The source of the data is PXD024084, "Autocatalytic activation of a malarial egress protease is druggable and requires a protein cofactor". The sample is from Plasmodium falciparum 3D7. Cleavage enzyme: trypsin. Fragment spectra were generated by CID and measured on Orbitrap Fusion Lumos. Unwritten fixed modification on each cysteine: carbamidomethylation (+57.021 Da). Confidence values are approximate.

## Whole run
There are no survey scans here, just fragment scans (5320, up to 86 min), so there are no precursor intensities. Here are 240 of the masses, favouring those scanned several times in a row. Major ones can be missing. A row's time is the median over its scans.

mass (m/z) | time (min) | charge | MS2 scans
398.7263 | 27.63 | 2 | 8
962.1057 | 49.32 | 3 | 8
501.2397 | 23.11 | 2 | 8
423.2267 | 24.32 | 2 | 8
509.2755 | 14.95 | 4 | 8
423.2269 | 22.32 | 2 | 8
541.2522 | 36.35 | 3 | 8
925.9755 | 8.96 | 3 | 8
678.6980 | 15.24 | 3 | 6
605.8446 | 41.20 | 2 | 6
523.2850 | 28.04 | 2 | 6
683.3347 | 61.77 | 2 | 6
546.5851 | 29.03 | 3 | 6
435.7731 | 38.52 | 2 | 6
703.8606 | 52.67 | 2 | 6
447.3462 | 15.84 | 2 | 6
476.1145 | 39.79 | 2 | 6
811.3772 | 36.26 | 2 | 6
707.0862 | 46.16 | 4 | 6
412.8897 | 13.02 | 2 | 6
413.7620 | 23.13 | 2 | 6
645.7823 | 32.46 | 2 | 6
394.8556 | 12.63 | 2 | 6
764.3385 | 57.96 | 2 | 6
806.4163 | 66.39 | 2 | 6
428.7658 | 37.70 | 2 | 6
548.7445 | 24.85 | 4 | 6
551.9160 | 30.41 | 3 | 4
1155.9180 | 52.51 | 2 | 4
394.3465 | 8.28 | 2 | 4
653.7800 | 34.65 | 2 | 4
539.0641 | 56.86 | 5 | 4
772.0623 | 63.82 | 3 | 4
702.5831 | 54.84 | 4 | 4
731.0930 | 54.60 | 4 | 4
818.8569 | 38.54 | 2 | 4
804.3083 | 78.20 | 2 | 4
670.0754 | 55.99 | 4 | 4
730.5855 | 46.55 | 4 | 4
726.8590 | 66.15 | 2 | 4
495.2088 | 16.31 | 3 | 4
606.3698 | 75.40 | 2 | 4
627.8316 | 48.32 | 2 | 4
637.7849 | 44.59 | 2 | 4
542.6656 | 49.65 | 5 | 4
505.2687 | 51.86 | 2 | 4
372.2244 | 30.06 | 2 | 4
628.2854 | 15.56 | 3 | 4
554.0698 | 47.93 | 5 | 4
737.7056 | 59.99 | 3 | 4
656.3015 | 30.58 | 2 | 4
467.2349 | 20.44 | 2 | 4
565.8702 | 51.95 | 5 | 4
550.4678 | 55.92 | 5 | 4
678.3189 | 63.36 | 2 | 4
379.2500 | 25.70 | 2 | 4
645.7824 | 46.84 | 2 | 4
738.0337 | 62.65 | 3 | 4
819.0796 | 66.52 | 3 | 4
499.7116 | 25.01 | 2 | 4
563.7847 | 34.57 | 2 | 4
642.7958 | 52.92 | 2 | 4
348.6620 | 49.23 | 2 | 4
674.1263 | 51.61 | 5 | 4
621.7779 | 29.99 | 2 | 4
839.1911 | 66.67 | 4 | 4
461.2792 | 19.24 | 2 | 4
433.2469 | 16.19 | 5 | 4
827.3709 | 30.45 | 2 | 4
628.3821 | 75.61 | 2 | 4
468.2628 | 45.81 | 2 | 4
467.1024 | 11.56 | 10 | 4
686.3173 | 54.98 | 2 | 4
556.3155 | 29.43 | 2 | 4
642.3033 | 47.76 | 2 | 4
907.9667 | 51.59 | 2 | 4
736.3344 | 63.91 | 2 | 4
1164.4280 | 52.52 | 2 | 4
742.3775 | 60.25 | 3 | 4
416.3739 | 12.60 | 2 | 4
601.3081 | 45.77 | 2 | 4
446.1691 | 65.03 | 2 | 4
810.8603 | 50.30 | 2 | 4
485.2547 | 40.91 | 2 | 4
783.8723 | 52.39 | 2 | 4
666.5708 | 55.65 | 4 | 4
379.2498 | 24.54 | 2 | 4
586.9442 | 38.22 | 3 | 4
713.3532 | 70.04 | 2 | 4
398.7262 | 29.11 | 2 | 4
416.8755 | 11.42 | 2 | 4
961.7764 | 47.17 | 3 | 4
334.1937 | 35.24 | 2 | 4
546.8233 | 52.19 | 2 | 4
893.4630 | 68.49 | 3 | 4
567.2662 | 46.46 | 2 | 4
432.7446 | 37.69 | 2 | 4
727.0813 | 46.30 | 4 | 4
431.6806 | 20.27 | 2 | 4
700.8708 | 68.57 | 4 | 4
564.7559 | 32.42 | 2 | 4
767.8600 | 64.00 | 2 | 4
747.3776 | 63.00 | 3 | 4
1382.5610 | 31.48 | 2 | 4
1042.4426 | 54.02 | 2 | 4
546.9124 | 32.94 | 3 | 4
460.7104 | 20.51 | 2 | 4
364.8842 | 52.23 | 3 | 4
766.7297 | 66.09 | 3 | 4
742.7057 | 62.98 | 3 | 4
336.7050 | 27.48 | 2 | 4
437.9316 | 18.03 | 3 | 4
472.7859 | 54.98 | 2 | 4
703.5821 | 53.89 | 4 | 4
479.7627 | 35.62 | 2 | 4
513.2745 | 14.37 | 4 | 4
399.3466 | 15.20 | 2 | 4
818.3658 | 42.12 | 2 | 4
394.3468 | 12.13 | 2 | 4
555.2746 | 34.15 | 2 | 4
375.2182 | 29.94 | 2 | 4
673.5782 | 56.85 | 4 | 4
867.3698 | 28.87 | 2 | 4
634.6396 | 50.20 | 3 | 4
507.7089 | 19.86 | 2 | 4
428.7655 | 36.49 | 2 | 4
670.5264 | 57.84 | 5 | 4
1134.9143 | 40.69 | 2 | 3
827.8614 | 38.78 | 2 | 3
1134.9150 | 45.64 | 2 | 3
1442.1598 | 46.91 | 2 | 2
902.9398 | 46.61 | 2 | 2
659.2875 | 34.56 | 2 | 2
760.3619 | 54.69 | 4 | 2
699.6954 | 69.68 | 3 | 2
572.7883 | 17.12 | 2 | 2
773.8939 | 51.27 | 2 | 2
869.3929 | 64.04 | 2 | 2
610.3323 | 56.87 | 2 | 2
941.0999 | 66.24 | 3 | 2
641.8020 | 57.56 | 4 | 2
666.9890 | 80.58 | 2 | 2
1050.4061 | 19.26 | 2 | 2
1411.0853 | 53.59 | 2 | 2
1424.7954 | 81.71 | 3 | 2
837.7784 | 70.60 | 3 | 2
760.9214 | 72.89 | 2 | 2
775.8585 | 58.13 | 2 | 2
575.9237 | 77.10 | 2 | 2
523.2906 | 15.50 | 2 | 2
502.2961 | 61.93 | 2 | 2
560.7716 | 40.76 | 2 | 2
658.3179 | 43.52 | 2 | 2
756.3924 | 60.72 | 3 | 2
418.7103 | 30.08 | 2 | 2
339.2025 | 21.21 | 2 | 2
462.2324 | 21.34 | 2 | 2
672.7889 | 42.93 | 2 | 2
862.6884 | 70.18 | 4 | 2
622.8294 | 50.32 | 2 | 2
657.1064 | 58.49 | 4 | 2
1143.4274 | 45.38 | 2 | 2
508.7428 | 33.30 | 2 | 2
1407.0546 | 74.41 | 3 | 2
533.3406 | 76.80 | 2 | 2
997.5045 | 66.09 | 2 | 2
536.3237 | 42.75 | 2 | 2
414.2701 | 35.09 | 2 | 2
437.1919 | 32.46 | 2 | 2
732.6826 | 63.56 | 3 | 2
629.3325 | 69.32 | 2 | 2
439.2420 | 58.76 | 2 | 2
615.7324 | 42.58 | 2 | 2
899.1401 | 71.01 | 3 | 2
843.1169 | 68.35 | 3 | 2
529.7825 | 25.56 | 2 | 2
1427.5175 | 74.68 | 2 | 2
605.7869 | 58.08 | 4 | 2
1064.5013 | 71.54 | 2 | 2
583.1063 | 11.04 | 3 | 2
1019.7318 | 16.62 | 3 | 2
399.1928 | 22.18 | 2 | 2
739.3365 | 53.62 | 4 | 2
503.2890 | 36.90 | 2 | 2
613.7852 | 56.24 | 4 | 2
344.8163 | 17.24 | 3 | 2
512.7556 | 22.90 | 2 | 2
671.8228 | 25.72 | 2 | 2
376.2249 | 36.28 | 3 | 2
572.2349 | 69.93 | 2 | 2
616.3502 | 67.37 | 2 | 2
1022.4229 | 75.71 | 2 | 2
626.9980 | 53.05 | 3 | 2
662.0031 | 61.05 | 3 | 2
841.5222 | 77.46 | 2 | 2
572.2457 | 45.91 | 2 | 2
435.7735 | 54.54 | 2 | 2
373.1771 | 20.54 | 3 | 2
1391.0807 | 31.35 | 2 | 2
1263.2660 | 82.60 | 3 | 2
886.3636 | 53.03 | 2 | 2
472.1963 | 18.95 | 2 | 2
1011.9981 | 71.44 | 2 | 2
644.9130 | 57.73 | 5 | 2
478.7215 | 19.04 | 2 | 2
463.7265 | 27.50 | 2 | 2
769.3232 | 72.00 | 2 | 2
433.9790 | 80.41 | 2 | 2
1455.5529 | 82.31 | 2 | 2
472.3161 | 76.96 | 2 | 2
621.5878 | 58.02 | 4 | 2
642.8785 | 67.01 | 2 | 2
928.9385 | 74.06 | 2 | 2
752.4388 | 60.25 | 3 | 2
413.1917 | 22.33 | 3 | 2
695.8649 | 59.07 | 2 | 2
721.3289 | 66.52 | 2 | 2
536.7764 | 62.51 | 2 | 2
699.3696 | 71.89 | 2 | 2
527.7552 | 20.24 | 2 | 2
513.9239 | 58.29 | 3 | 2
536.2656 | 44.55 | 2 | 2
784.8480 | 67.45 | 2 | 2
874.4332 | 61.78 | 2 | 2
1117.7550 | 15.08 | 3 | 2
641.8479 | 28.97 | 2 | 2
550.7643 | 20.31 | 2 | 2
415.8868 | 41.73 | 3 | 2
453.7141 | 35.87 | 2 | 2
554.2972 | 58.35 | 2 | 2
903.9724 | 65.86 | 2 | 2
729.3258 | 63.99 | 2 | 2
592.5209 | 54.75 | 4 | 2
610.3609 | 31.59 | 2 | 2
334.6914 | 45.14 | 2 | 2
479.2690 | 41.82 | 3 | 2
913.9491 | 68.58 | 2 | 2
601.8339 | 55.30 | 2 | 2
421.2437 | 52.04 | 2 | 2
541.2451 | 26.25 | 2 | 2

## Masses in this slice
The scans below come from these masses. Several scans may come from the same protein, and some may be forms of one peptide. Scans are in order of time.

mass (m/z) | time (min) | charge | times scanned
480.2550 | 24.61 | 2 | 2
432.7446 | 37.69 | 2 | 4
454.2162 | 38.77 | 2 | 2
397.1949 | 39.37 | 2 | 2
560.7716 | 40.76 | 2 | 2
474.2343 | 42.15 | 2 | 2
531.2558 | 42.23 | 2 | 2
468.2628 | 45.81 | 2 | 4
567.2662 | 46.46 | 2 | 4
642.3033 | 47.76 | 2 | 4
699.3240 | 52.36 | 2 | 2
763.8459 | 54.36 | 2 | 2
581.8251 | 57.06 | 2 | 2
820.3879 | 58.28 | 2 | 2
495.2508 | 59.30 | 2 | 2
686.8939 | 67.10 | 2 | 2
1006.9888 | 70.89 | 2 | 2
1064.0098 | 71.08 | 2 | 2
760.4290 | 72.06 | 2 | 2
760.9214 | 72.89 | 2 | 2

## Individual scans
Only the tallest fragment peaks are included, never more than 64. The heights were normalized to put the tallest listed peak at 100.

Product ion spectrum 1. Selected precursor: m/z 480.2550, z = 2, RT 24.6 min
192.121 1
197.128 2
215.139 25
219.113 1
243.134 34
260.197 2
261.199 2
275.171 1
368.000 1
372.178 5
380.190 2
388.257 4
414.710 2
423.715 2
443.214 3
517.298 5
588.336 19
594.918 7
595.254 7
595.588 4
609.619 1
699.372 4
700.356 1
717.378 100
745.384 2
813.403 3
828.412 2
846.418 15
Proposed peptide: IEEAELQK
Conf.: near certain
Protein: Glutamic acid-rich protein GARP (PF3D7_0113000, Q9U0N1)
Peak identities:
| m/z | ion |
|---|---|
| 215.14 | a2 |
| 243.13 | b2 |
| 275.17 | y2 |
| 372.18 | b3 |
| 388.26 | y3 |
| 414.71 | y7-H2O^2 |
| 423.72 | y7^2 |
| 443.21 | b4 |
| 517.30 | y4 |
| 588.34 | y5 |
| 699.37 | y6-H2O |
| 700.36 | y6-NH3 |
| 717.38 | y6 |
| 813.40 | b7 |
| 828.41 | y7-H2O |
| 846.42 | y7 |

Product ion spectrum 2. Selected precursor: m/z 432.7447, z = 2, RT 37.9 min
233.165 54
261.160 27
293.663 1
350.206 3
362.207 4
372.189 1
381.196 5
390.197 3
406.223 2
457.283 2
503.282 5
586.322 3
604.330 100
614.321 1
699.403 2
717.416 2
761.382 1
Proposed peptide: FITLENK
Conf.: near certain
Protein: Merozoite surface protein MSA180 (PF3D7_1014100, Q8IJQ4)
Peak identities:
| m/z | ion |
|---|---|
| 233.17 | a2 |
| 261.16 | b2 |
| 293.66 | y5-H2O^2 |
| 350.21 | y6-H2O^2 |
| 362.21 | b3 |
| 372.19 | y3-H2O |
| 390.20 | y3 |
| 457.28 | b4-H2O |
| 503.28 | y4 |
| 586.32 | b5-H2O |
| 604.33 | b5 |
| 699.40 | y6-H2O |
| 717.42 | y6 |

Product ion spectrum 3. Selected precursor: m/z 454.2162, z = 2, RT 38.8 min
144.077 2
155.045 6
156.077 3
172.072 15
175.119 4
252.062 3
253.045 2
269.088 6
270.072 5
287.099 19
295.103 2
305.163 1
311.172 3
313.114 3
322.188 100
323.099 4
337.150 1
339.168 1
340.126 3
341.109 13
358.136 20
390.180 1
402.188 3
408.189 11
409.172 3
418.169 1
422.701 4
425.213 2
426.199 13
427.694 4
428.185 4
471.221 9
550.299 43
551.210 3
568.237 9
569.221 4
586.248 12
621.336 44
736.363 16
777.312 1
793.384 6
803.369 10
Proposed peptide: NGDALDFR
Conf.: near certain
Protein: Merozoite surface protein MSA180 (PF3D7_1014100, Q8IJQ4)
Peak identities:
| m/z | ion |
|---|---|
| 144.08 | a2 |
| 155.05 | b2-NH3 |
| 172.07 | b2 |
| 175.12 | y1 |
| 269.09 | b3-H2O |
| 270.07 | b3-NH3 |
| 287.10 | b3 |
| 305.16 | y2-NH3 |
| 311.17 | y5^2 |
| 322.19 | y2 |
| 340.13 | b4-H2O |
| 341.11 | b4-NH3 |
| 358.14 | b4 |
| 471.22 | b5 |
| 550.30 | y4 |
| 568.24 | b6-H2O |
| 569.22 | b6-NH3 |
| 586.25 | b6 |
| 621.34 | y5 |
| 736.36 | y6 |
| 793.38 | y7 |

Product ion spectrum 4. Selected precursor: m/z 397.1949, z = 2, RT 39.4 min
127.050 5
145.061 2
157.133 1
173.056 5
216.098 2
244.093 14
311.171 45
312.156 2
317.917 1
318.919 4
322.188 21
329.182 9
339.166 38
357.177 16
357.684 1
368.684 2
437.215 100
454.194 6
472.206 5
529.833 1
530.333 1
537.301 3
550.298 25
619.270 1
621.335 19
Against scan 3, this peptide measures about 114.04 Da lighter. Shared peaks include scan 3's y2, y4, y5 and y5^2. Moved by the same mass: that scan's b3 to 173.06 (b2 here), b4 to 244.09 (b3 here), b5 to 357.18 (b4 here), b6 to 472.21 (b5 here).
Proposed peptide: GDALDFR
Conf.: near certain
Protein: Merozoite surface protein MSA180 (PF3D7_1014100, Q8IJQ4)
Peak identities:
| m/z | ion |
|---|---|
| 145.06 | a2 |
| 173.06 | b2 |
| 216.10 | a3 |
| 244.09 | b3 |
| 311.17 | y5^2 |
| 322.19 | y2 |
| 329.18 | a4 |
| 339.17 | b4-H2O |
| 357.18 | b4 |
| 368.68 | y6^2 |
| 437.22 | y3 |
| 454.19 | b5-H2O |
| 472.21 | b5 |
| 550.30 | y4 |
| 619.27 | b6 |
| 621.34 | y5 |

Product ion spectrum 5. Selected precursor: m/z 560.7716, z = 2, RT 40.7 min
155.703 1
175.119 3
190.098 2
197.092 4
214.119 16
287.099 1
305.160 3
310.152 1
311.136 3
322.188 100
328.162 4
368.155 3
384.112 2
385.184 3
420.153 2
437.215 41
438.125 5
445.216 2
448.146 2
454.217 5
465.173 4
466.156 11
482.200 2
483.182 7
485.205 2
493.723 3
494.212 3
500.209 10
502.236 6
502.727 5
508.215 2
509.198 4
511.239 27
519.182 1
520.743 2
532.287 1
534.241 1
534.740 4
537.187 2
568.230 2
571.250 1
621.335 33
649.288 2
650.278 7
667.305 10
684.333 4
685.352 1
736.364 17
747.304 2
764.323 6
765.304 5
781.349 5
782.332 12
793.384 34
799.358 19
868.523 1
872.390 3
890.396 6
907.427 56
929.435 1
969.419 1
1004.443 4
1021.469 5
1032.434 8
Relative to scan 3, this peptide measures about 213.11 Da heavier. The peaks in common include that scan's y1, y2, y5, y6 and y7. Moved by the same mass: scan 3's b2 to 385.18 (b4 here), b3 to 500.21 (b5 here), b4 to 571.25 (b6 here), b5 to 684.33 (b7 here), b6 to 799.36 (b8 here).
Proposed peptide: VNNGDALDFR
Conf.: near certain
Protein: Merozoite surface protein MSA180 (PF3D7_1014100, Q8IJQ4)
Peak identities:
| m/z | ion |
|---|---|
| 175.12 | y1 |
| 197.09 | b2-NH3 |
| 214.12 | b2 |
| 287.10 | internal NGD |
| 305.16 | y2-NH3 |
| 310.15 | b3-H2O |
| 311.14 | b3-NH3 |
| 322.19 | y2 |
| 328.16 | b3 |
| 368.16 | b4-NH3 |
| 385.18 | b4 |
| 437.22 | y3 |
| 445.22 | y8-H2O^2 |
| 454.22 | y8^2 |
| 482.20 | b5-H2O |
| 483.18 | b5-NH3 |
| 500.21 | b5 |
| 502.24 | y9-H2O^2 |
| 502.73 | y9-NH3^2 |
| 511.24 | y9^2 |
| 532.29 | y4-H2O |
| 571.25 | b6 |
| 621.34 | y5 |
| 667.31 | b7-NH3 |
| 684.33 | b7 |
| 736.36 | y6 |
| 781.35 | b8-H2O |
| 782.33 | b8-NH3 |
| 793.38 | y7 |
| 799.36 | b8 |
| 890.40 | y8-NH3 |
| 907.43 | y8 |
| 1004.44 | y9-NH3 |
| 1021.47 | y9 |

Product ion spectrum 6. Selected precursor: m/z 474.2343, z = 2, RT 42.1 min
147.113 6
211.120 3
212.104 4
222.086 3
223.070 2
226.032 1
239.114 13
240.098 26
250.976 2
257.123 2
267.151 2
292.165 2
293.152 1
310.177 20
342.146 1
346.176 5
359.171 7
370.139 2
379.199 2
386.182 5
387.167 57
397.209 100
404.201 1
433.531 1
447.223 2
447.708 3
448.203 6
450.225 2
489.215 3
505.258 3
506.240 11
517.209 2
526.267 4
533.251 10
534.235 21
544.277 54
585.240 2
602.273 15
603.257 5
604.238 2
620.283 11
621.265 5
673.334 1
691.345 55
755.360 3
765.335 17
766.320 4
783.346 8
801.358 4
Proposed peptide: QQFFSYK
Conf.: near certain
Protein: Merozoite surface protein MSA180 (PF3D7_1014100, Q8IJQ4)
Peak identities:
| m/z | ion |
|---|---|
| 147.11 | y1 |
| 239.11 | b2-H2O |
| 240.10 | b2-NH3 |
| 257.12 | b2 |
| 292.17 | y2-H2O |
| 293.15 | y2-NH3 |
| 310.18 | y2 |
| 346.18 | y5^2 |
| 379.20 | y3-H2O |
| 386.18 | b3-H2O |
| 387.17 | b3-NH3 |
| 397.21 | y3 |
| 526.27 | y4-H2O |
| 533.25 | b4-H2O |
| 534.24 | b4-NH3 |
| 544.28 | y4 |
| 620.28 | b5-H2O |
| 621.27 | b5-NH3 |
| 673.33 | y5-H2O |
| 691.35 | y5 |
| 783.35 | b6-H2O |
| 801.36 | b6 |

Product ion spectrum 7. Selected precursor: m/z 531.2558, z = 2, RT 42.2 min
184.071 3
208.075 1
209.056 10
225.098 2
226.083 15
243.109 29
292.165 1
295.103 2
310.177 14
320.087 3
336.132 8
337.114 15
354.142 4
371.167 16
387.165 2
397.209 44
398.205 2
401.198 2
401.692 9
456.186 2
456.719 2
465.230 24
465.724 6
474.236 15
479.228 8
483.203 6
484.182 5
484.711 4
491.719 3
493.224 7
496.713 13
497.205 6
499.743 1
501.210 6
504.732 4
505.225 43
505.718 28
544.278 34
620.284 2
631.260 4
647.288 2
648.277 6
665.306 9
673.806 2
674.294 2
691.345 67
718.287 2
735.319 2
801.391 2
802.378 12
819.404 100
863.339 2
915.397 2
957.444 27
Relative to scan 6, the neutral mass is about 114.04 Da heavier. Shared peaks include scan 6's y2, y3, y4 and y5. Moved by the same mass: scan 6's b2 to 371.17 (b3 here), b6 to 915.40 (b7 here).
Proposed peptide: NQQFFSYK
Conf.: near certain
Protein: Merozoite surface protein MSA180 (PF3D7_1014100, Q8IJQ4)
Peak identities:
| m/z | ion |
|---|---|
| 225.10 | b2-H2O |
| 226.08 | b2-NH3 |
| 243.11 | b2 |
| 292.17 | y2-H2O |
| 310.18 | y2 |
| 354.14 | b3-NH3 |
| 371.17 | b3 |
| 397.21 | y3 |
| 401.20 | y6-H2O^2 |
| 401.69 | y6-NH3^2 |
| 465.23 | y7-H2O^2 |
| 465.72 | y7-NH3^2 |
| 474.24 | y7^2 |
| 501.21 | b4-NH3 |
| 544.28 | y4 |
| 648.28 | b5-NH3 |
| 665.31 | b5 |
| 691.35 | y5 |
| 801.39 | y6-H2O |
| 802.38 | y6-NH3 |
| 819.40 | y6 |
| 915.40 | b7 |

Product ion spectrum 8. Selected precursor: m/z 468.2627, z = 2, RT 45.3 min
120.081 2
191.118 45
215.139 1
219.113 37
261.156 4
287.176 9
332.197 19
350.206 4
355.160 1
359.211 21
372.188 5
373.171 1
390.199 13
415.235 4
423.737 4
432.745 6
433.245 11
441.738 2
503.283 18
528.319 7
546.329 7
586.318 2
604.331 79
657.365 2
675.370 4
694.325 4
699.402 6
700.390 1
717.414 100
Compared with scan 2, the neutral mass is about 71.04 Da heavier. Recurring here: that scan's y3, y4 and y6. Moved by the same mass: scan 2's b2 to 332.20 (b3 here), b3 to 433.25 (b4 here), b5 to 675.37 (b6 here).
Proposed peptide: AFITLENK
Conf.: near certain
Protein: Merozoite surface protein MSA180 (PF3D7_1014100, Q8IJQ4)
Peak identities:
| m/z | ion |
|---|---|
| 120.08 | immonium F |
| 191.12 | a2 |
| 215.14 | internal IT |
| 219.11 | b2 |
| 261.16 | y2 |
| 332.20 | b3 |
| 350.21 | y6-H2O^2 |
| 359.21 | y6^2 |
| 372.19 | y3-H2O |
| 373.17 | y3-NH3 |
| 390.20 | y3 |
| 415.24 | b4-H2O |
| 423.74 | y7-H2O^2 |
| 432.75 | y7^2 |
| 433.25 | b4 |
| 503.28 | y4 |
| 528.32 | b5-H2O |
| 546.33 | b5 |
| 586.32 | y5-H2O |
| 604.33 | y5 |
| 657.37 | b6-H2O |
| 675.37 | b6 |
| 699.40 | y6-H2O |
| 700.39 | y6-NH3 |
| 717.41 | y6 |

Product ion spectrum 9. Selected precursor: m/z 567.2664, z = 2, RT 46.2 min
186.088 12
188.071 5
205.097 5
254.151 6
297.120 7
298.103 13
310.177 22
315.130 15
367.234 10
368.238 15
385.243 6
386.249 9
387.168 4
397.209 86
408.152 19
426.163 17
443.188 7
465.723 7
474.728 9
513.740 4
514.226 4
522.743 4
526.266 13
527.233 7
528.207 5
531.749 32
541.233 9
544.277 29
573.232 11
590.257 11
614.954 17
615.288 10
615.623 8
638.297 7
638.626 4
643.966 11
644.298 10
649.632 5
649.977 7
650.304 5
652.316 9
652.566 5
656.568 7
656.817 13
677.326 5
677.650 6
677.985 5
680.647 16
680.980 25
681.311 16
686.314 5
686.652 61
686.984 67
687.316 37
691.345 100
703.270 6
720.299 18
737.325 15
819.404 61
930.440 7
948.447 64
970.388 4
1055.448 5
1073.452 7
Relative to scan 7, the neutral mass is about 72.02 Da heavier. The peaks in common include that scan's y2, y3, y4, y5 and y6. Moved by the same mass: that scan's b2 to 315.13 (b3 here), b3 to 443.19 (b4 here), b5 to 737.33 (b6 here).
Proposed peptide: ANQ(+0.98)QFFSYK
Conf.: near certain
Protein: Merozoite surface protein MSA180 (PF3D7_1014100, Q8IJQ4)
Peak identities:
| m/z | ion |
|---|---|
| 186.09 | b2 |
| 297.12 | b3-H2O |
| 298.10 | b3-NH3 |
| 310.18 | y2 |
| 315.13 | b3 |
| 397.21 | y3 |
| 426.16 | b4-NH3 |
| 443.19 | b4 |
| 465.72 | y7-H2O^2 |
| 474.73 | y7^2 |
| 522.74 | y8-H2O^2 |
| 526.27 | y4-H2O |
| 531.75 | y8^2 |
| 544.28 | y4 |
| 573.23 | b5-NH3 |
| 590.26 | b5 |
| 691.35 | y5 |
| 720.30 | b6-NH3 |
| 737.33 | b6 |
| 819.40 | y6 |
| 930.44 | y7-H2O |
| 948.45 | y7 |
| 970.39 | b8-NH3 |

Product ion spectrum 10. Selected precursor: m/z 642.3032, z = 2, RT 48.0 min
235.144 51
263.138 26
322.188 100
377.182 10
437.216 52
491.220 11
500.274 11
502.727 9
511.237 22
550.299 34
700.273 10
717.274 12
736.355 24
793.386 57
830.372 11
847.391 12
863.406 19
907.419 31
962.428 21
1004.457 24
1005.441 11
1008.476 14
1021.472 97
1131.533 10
Against scan 5, this peptide measures about 163.06 Da heavier. The peaks in common include that scan's y2, y3, y6, y7, y8, y9 and y9^2. Moved by the same mass: scan 5's b2 to 377.18 (b3 here), b3 to 491.22 (b4 here), b7 to 847.39 (b8 here), b8 to 962.43 (b9 here).
Proposed peptide: YVNNGDALDFR
Conf.: near certain
Protein: Merozoite surface protein MSA180 (PF3D7_1014100, Q8IJQ4)
Peak identities:
| m/z | ion |
|---|---|
| 235.14 | a2 |
| 263.14 | b2 |
| 322.19 | y2 |
| 377.18 | b3 |
| 437.22 | y3 |
| 491.22 | b4 |
| 502.73 | y9-NH3^2 |
| 511.24 | y9^2 |
| 550.30 | y4 |
| 717.27 | b7-NH3 |
| 736.36 | y6 |
| 793.39 | y7 |
| 830.37 | b8-NH3 |
| 847.39 | b8 |
| 907.42 | y8 |
| 962.43 | b9 |
| 1004.46 | y9-NH3 |
| 1021.47 | y9 |

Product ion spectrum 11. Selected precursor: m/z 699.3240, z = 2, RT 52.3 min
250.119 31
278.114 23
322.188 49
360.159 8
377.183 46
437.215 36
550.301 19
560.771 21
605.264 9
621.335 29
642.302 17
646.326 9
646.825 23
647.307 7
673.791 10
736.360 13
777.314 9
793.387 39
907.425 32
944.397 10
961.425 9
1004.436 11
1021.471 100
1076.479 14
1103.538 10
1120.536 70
Against scan 10, the neutral mass is about 114.04 Da heavier. Shared peaks include scan 10's y2, y3, y4, y6, y7, y8 and y9. Moved by the same mass: that scan's b2 to 377.18 (b3 here), b4 to 605.26 (b5 here), b8 to 961.43 (b9 here), b9 to 1076.48 (b10 here).
Proposed peptide: NYVNNGDALDFR
Conf.: near certain
Protein: Merozoite surface protein MSA180 (PF3D7_1014100, Q8IJQ4)
Peak identities:
| m/z | ion |
|---|---|
| 250.12 | a2 |
| 278.11 | b2 |
| 322.19 | y2 |
| 360.16 | b3-NH3 |
| 377.18 | b3 |
| 437.22 | y3 |
| 550.30 | y4 |
| 560.77 | y10^2 |
| 605.26 | b5 |
| 621.34 | y5 |
| 642.30 | y11^2 |
| 736.36 | y6 |
| 777.31 | b7 |
| 793.39 | y7 |
| 907.43 | y8 |
| 944.40 | b9-NH3 |
| 961.43 | b9 |
| 1004.44 | y9-NH3 |
| 1021.47 | y9 |
| 1076.48 | b10 |
| 1120.54 | y10 |

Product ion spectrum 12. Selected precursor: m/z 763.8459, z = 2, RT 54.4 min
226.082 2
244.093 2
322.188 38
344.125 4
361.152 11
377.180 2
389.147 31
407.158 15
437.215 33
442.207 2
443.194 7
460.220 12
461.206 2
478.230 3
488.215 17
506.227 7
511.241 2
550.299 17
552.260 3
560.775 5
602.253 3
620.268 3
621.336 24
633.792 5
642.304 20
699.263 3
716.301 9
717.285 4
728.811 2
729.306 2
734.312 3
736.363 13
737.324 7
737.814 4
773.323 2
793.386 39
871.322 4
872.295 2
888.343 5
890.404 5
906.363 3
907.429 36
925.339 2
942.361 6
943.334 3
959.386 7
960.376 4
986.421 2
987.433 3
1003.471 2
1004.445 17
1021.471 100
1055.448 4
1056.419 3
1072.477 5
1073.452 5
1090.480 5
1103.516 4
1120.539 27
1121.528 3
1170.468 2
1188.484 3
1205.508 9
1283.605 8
Against scan 11, this peptide measures about 129.04 Da heavier. Shared peaks include that scan's y5, y6, y7, y8, y9, y10, y10^2 and y11^2. Moved by the same mass: that scan's b2 to 407.16 (b3 here), b3 to 506.23 (b4 here), b5 to 734.31 (b6 here), b7 to 906.36 (b8 here), b9 to 1090.48 (b10 here).
Proposed peptide: ENYVNNGDALDFR
Conf.: near certain
Protein: Merozoite surface protein MSA180 (PF3D7_1014100, Q8IJQ4)
Peak identities:
| m/z | ion |
|---|---|
| 226.08 | b2-H2O |
| 244.09 | b2 |
| 322.19 | y2 |
| 377.18 | internal NYV |
| 389.15 | b3-H2O |
| 407.16 | b3 |
| 437.22 | y3 |
| 478.23 | a4 |
| 488.22 | b4-H2O |
| 506.23 | b4 |
| 511.24 | y9^2 |
| 550.30 | y4 |
| 552.26 | y10-NH3^2 |
| 560.78 | y10^2 |
| 602.25 | b5-H2O |
| 620.27 | b5 |
| 621.34 | y5 |
| 633.79 | y11-NH3^2 |
| 642.30 | y11^2 |
| 716.30 | b6-H2O |
| 717.29 | b6-NH3 |
| 734.31 | b6 |
| 736.36 | y6 |
| 773.32 | b7-H2O |
| 793.39 | y7 |
| 888.34 | b8-H2O |
| 890.40 | y8-NH3 |
| 906.36 | b8 |
| 907.43 | y8 |
| 959.39 | b9-H2O |
| 960.38 | b9-NH3 |
| 1004.45 | y9-NH3 |
| 1021.47 | y9 |
| 1072.48 | b10-H2O |
| 1073.45 | b10-NH3 |
| 1090.48 | b10 |
| 1103.52 | y10-NH3 |
| 1120.54 | y10 |
| 1188.48 | b11-NH3 |
| 1205.51 | b11 |
| 1283.61 | y11 |

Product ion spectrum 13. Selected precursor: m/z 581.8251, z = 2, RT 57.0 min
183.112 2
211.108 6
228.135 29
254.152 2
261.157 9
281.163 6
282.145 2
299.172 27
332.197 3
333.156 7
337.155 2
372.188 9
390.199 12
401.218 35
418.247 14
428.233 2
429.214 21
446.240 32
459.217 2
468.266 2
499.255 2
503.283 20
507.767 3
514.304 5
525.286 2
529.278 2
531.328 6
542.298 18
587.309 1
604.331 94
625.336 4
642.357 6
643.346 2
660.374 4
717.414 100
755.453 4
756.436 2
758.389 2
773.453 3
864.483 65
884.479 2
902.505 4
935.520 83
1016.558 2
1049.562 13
Compared with scan 8, this peptide measures about 227.12 Da heavier. Shared peaks include that scan's y2, y3, y4, y5 and y6. Moved by the same mass: scan 8's b2 to 446.24 (b4 here), b4 to 660.37 (b6 here), b5 to 773.45 (b7 here), b6 to 902.51 (b8 here).
Proposed peptide: INAFITLENK
Conf.: near certain
Protein: Merozoite surface protein MSA180 (PF3D7_1014100, Q8IJQ4)
Peak identities:
| m/z | ion |
|---|---|
| 211.11 | b2-NH3 |
| 228.14 | b2 |
| 261.16 | y2 |
| 281.16 | b3-H2O |
| 282.15 | b3-NH3 |
| 299.17 | b3 |
| 332.20 | internal AFI |
| 333.16 | internal NAF |
| 372.19 | y3-H2O |
| 390.20 | y3 |
| 418.25 | a4 |
| 428.23 | b4-H2O |
| 429.21 | b4-NH3 |
| 446.24 | b4 |
| 468.27 | y8^2 |
| 503.28 | y4 |
| 525.29 | y9^2 |
| 542.30 | b5-NH3 |
| 587.31 | y5-NH3 |
| 604.33 | y5 |
| 642.36 | b6-H2O |
| 643.35 | b6-NH3 |
| 660.37 | b6 |
| 717.41 | y6 |
| 755.45 | b7-H2O |
| 756.44 | b7-NH3 |
| 773.45 | b7 |
| 864.48 | y7 |
| 902.51 | b8 |
| 935.52 | y8 |
| 1049.56 | y9 |

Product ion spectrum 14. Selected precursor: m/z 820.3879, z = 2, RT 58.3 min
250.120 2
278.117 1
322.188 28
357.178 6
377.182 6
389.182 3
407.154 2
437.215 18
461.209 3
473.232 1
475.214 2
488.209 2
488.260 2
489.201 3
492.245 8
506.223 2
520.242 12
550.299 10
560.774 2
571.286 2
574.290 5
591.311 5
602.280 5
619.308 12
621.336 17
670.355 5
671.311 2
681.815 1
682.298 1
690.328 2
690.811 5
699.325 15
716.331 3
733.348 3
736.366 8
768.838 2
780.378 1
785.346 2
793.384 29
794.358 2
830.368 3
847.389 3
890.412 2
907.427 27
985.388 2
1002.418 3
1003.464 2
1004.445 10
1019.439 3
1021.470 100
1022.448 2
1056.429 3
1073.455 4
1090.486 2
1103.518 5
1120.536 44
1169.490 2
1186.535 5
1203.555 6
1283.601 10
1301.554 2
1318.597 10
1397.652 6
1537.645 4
Against scan 12, this peptide measures about 113.08 Da heavier. Shared peaks include scan 12's y5, y6, y7, y8, y9, y10, y10^2 and y11. Moved by the same mass: that scan's b2 to 357.18 (b3 here), b3 to 520.24 (b4 here), b4 to 619.31 (b5 here), b5 to 733.35 (b6 here), b6 to 847.39 (b7 here).
Proposed peptide: LENYVNNGDALDFR
Conf.: near certain
Protein: Merozoite surface protein MSA180 (PF3D7_1014100, Q8IJQ4)
Peak identities:
| m/z | ion |
|---|---|
| 322.19 | y2 |
| 357.18 | b3 |
| 377.18 | internal NYV |
| 407.15 | internal ENY |
| 437.22 | y3 |
| 492.25 | a4 |
| 506.22 | internal ENYV |
| 520.24 | b4 |
| 550.30 | y4 |
| 560.77 | y10^2 |
| 591.31 | a5 |
| 602.28 | b5-NH3 |
| 619.31 | b5 |
| 621.34 | y5 |
| 690.33 | y12-H2O^2 |
| 690.81 | y12-NH3^2 |
| 699.33 | y12^2 |
| 716.33 | b6-NH3 |
| 733.35 | b6 |
| 736.37 | y6 |
| 793.38 | y7 |
| 830.37 | b7-NH3 |
| 847.39 | b7 |
| 890.41 | y8-NH3 |
| 907.43 | y8 |
| 1002.42 | b9-NH3 |
| 1003.46 | y9-H2O |
| 1004.45 | y9-NH3 |
| 1019.44 | b9 |
| 1021.47 | y9 |
| 1073.46 | b10-NH3 |
| 1090.49 | b10 |
| 1103.52 | y10-NH3 |
| 1120.54 | y10 |
| 1186.54 | b11-NH3 |
| 1203.56 | b11 |
| 1283.60 | y11 |
| 1301.55 | b12-NH3 |
| 1318.60 | b12 |
| 1397.65 | y12 |

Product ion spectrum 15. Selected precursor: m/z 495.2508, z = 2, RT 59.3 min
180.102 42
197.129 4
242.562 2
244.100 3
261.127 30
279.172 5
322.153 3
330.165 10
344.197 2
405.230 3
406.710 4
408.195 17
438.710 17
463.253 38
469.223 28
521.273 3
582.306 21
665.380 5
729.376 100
Proposed peptide: LM(+15.99)FIFM(+15.99)R
Conf.: near certain
Protein: Membrane associated histidine-rich protein 1 (PF3D7_1370300, C0H5L9)
Peak identities:
| m/z | ion |
|---|---|
| 197.13 | b2-CH4SO |
| 261.13 | b2 |
| 322.15 | y2 |
| 344.20 | b3-CH4SO |
| 406.71 | y6-CH4SO^2 |
| 408.20 | b3 |
| 438.71 | y6^2 |
| 463.25 | precursor-CH4SO^2 |
| 469.22 | y3 |
| 582.31 | y4 |
| 665.38 | y5-CH4SO |
| 729.38 | y5 |

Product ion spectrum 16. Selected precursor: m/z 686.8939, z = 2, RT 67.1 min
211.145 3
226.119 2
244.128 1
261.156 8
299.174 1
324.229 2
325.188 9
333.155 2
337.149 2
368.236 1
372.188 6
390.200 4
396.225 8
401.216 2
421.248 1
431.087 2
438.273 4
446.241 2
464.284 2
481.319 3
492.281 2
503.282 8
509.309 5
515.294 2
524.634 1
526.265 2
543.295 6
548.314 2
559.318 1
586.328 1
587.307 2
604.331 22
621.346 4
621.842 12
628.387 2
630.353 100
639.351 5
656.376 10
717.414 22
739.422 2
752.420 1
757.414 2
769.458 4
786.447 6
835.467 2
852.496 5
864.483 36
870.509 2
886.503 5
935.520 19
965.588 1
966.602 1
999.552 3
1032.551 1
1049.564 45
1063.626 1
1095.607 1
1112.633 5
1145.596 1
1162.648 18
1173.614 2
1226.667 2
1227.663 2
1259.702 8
Compared with scan 13, the neutral mass is about 210.14 Da heavier. Shared peaks include that scan's y2, y3, y4, y5, y6, y7, y8 and y9. Shifted by that mass: that scan's b2 to 438.27 (b4 here), b3 to 509.31 (b5 here), b4 to 656.38 (b6 here), b6 to 870.51 (b8 here), b8 to 1112.63 (b10 here).
Proposed peptide: IPINAFITLENK
Conf.: near certain
Protein: Merozoite surface protein MSA180 (PF3D7_1014100, Q8IJQ4)
Peak identities:
| m/z | ion |
|---|---|
| 211.15 | b2 |
| 244.13 | y2-NH3 |
| 261.16 | y2 |
| 299.17 | internal INA |
| 324.23 | b3 |
| 325.19 | internal PIN |
| 333.16 | internal NAF |
| 372.19 | y3-H2O |
| 390.20 | y3 |
| 396.23 | internal PINA |
| 421.25 | b4-NH3 |
| 438.27 | b4 |
| 446.24 | internal INAF |
| 492.28 | b5-NH3 |
| 503.28 | y4 |
| 509.31 | b5 |
| 543.30 | internal PINAF |
| 587.31 | y5-NH3 |
| 604.33 | y5 |
| 621.35 | y11-H2O^2 |
| 621.84 | y11-NH3^2 |
| 630.35 | y11^2 |
| 639.35 | b6-NH3 |
| 656.38 | b6 |
| 717.41 | y6 |
| 769.46 | b7 |
| 852.50 | b8-H2O |
| 864.48 | y7 |
| 870.51 | b8 |
| 935.52 | y8 |
| 965.59 | b9-H2O |
| 1049.56 | y9 |
| 1095.61 | b10-NH3 |
| 1112.63 | b10 |
| 1162.65 | y10 |
| 1259.70 | y11 |

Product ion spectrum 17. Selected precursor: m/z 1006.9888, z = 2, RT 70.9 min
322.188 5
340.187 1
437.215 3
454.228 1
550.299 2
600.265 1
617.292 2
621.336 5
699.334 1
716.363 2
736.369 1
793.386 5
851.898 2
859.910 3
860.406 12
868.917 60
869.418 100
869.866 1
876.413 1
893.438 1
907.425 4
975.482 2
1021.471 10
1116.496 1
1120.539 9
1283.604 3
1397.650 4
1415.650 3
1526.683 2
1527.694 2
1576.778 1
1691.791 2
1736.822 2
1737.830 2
Compared with scan 14, this peptide measures about 373.20 Da heavier. Recurring here: that scan's y5, y6, y7, y8, y9, y10, y11 and y12. Shifted by that mass: scan 14's b4 to 893.44 (b7 here), b11 to 1576.78 (b14 here), b12 to 1691.79 (b15 here).
Proposed peptide: YIPLENYVNNGDALDFR
Conf.: near certain
Protein: Merozoite surface protein MSA180 (PF3D7_1014100, Q8IJQ4)
Peak identities:
| m/z | ion |
|---|---|
| 322.19 | y2 |
| 340.19 | internal PLE |
| 437.22 | y3 |
| 454.23 | internal PLEN |
| 550.30 | y4 |
| 617.29 | internal PLENY |
| 621.34 | y5 |
| 716.36 | internal PLENYV |
| 736.37 | y6 |
| 793.39 | y7 |
| 859.91 | y15-H2O^2 |
| 860.41 | y15-NH3^2 |
| 868.92 | y15^2 |
| 869.42 | y15^2 13C |
| 876.41 | b7-NH3 |
| 893.44 | b7 |
| 907.43 | y8 |
| 975.48 | b8-NH3 |
| 1021.47 | y9 |
| 1120.54 | y10 |
| 1283.60 | y11 |
| 1397.65 | y12 |
| 1526.68 | y13 |
| 1527.69 | y13 13C |
| 1576.78 | b14 |
| 1691.79 | b15 |
| 1736.82 | y15 |
| 1737.83 | y15 13C |

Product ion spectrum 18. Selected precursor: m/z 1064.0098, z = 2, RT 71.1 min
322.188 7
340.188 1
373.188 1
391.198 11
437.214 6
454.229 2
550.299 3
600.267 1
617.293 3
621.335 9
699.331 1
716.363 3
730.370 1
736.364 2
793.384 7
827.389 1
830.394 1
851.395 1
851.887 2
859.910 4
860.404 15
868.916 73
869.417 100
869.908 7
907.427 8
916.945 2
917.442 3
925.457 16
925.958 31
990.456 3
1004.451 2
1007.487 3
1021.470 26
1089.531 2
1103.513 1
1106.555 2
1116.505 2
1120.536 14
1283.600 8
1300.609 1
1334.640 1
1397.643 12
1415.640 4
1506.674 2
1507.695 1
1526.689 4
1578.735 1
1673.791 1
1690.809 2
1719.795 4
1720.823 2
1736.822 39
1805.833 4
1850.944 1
Compared with scan 17, the neutral mass is about 114.04 Da heavier. Shared peaks include scan 17's y8, y9, y10, y11, y12, y13, y15 and y15^2. Shifted by that mass: scan 17's b7 to 1007.49 (b8 here), b14 to 1690.81 (b15 here), b15 to 1805.83 (b16 here).
Proposed peptide: NYIPLENYVNNGDALDFR
Conf.: near certain
Protein: Merozoite surface protein MSA180 (PF3D7_1014100, Q8IJQ4)
Peak identities:
| m/z | ion |
|---|---|
| 322.19 | y2 |
| 340.19 | internal PLE |
| 373.19 | b3-H2O |
| 391.20 | b3 |
| 437.21 | y3 |
| 454.23 | internal PLEN |
| 550.30 | y4 |
| 617.29 | internal PLENY |
| 621.34 | y5 |
| 699.33 | y12^2 |
| 716.36 | internal PLENYV |
| 730.37 | b6 |
| 736.36 | y6 |
| 793.38 | y7 |
| 827.39 | b7-NH3 |
| 859.91 | y15-H2O^2 |
| 860.40 | y15-NH3^2 |
| 868.92 | y15^2 |
| 869.42 | y15^2 13C |
| 907.43 | y8 |
| 916.95 | y16-NH3^2 |
| 917.44 | y16-NH3^2 13C |
| 925.46 | y16^2 |
| 925.96 | y16^2 13C |
| 990.46 | b8-NH3 |
| 1004.45 | y9-NH3 |
| 1007.49 | b8 |
| 1021.47 | y9 |
| 1089.53 | b9-NH3 |
| 1103.51 | y10-NH3 |
| 1106.56 | b9 |
| 1120.54 | y10 |
| 1283.60 | y11 |
| 1334.64 | b11 |
| 1397.64 | y12 |
| 1506.67 | b13 |
| 1526.69 | y13 |
| 1673.79 | b15-NH3 |
| 1690.81 | b15 |
| 1719.80 | y15-NH3 |
| 1736.82 | y15 |
| 1805.83 | b16 |

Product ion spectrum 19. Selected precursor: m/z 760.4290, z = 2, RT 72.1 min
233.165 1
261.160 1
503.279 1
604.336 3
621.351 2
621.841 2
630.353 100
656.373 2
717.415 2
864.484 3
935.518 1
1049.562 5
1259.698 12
Compared with scan 16, the neutral mass is about 147.07 Da heavier. Shared peaks include scan 16's y4, y5, y6, y7, y8, y9 and y11^2. Shifted by that mass: that scan's b5 to 656.37 (b6 here), b10 to 1259.70 (b11 here).
Proposed peptide: FIPINAFITLENK
Conf.: near certain
Protein: Merozoite surface protein MSA180 (PF3D7_1014100, Q8IJQ4)
Peak identities:
| m/z | ion |
|---|---|
| 233.17 | a2 |
| 261.16 | b2 |
| 503.28 | y4 |
| 604.34 | y5 |
| 621.35 | y11-H2O^2 |
| 621.84 | y11-NH3^2 |
| 630.35 | y11^2 |
| 656.37 | b6 |
| 717.42 | y6 |
| 864.48 | y7 |
| 935.52 | y8 |
| 1049.56 | y9 |
| 1259.70 | b11 |

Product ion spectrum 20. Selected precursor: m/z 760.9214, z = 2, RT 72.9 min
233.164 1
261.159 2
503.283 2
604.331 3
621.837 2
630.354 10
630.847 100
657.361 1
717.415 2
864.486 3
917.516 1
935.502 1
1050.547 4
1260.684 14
Against scan 19, this peptide measures about 0.98 Da heavier. Shared peaks include scan 19's b2, y4, y5, y6 and y7. Shifted by that mass, divided by the ion's charge: that scan's b6 to 657.36, b11 to 1260.68, y9 to 1050.55, y11^2 to 630.85.
Proposed peptide: FIPIN(+0.98)AFITLENK
Conf.: very likely
Protein: Merozoite surface protein MSA180 (PF3D7_1014100, Q8IJQ4)
Peak identities:
| m/z | ion |
|---|---|
| 233.16 | a2 |
| 261.16 | b2 |
| 503.28 | y4 |
| 604.33 | y5 |
| 621.84 | y11-H2O^2 |
| 630.85 | y11^2 |
| 657.36 | b6 |
| 717.42 | y6 |
| 864.49 | y7 |
| 917.52 | b8 |
| 1050.55 | y9 |
| 1260.68 | b11 |

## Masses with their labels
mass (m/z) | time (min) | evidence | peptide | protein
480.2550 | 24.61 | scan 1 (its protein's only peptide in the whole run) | IEEAELQK | Glutamic acid-rich protein GARP (Q9U0N1) (rests on one peptide)
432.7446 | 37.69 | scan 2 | FITLENK | Merozoite surface protein MSA180 (Q8IJQ4)
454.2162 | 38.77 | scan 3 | NGDALDFR | Merozoite surface protein MSA180 (Q8IJQ4)
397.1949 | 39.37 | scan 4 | GDALDFR | Merozoite surface protein MSA180 (Q8IJQ4)
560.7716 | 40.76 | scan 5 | VNNGDALDFR | Merozoite surface protein MSA180 (Q8IJQ4)
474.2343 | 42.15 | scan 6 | QQFFSYK | Merozoite surface protein MSA180 (Q8IJQ4)
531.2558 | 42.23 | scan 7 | NQQFFSYK | Merozoite surface protein MSA180 (Q8IJQ4)
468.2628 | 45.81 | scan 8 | AFITLENK | Merozoite surface protein MSA180 (Q8IJQ4)
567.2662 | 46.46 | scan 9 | ANQ(+0.98)QFFSYK | Merozoite surface protein MSA180 (Q8IJQ4)
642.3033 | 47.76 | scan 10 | YVNNGDALDFR | Merozoite surface protein MSA180 (Q8IJQ4)
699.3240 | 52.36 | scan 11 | NYVNNGDALDFR | Merozoite surface protein MSA180 (Q8IJQ4)
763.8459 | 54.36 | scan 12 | ENYVNNGDALDFR | Merozoite surface protein MSA180 (Q8IJQ4)
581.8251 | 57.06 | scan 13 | INAFITLENK | Merozoite surface protein MSA180 (Q8IJQ4)
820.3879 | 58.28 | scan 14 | LENYVNNGDALDFR | Merozoite surface protein MSA180 (Q8IJQ4)
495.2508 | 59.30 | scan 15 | LM(+15.99)FIFM(+15.99)R | Membrane associated histidine-rich protein 1 (C0H5L9)
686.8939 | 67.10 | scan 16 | IPINAFITLENK | Merozoite surface protein MSA180 (Q8IJQ4)
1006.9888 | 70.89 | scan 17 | YIPLENYVNNGDALDFR | Merozoite surface protein MSA180 (Q8IJQ4)
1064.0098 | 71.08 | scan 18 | NYIPLENYVNNGDALDFR | Merozoite surface protein MSA180 (Q8IJQ4)
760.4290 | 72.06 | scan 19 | FIPINAFITLENK | Merozoite surface protein MSA180 (Q8IJQ4)
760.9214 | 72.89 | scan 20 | FIPIN(+0.98)AFITLENK | Merozoite surface protein MSA180 (Q8IJQ4)

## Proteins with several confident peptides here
- Scans 2, 3, 4, 5, 6, 7, 8, 9, 10, 11, 12, 13, 14, 16, 17, 18, 19 and 20: 17 peptides of Merozoite surface protein MSA180 (PF3D7_1014100, Q8IJQ4). These scans cover residues 1406-1414, 1417-1429 and 1436-1453 of its 1455 residues.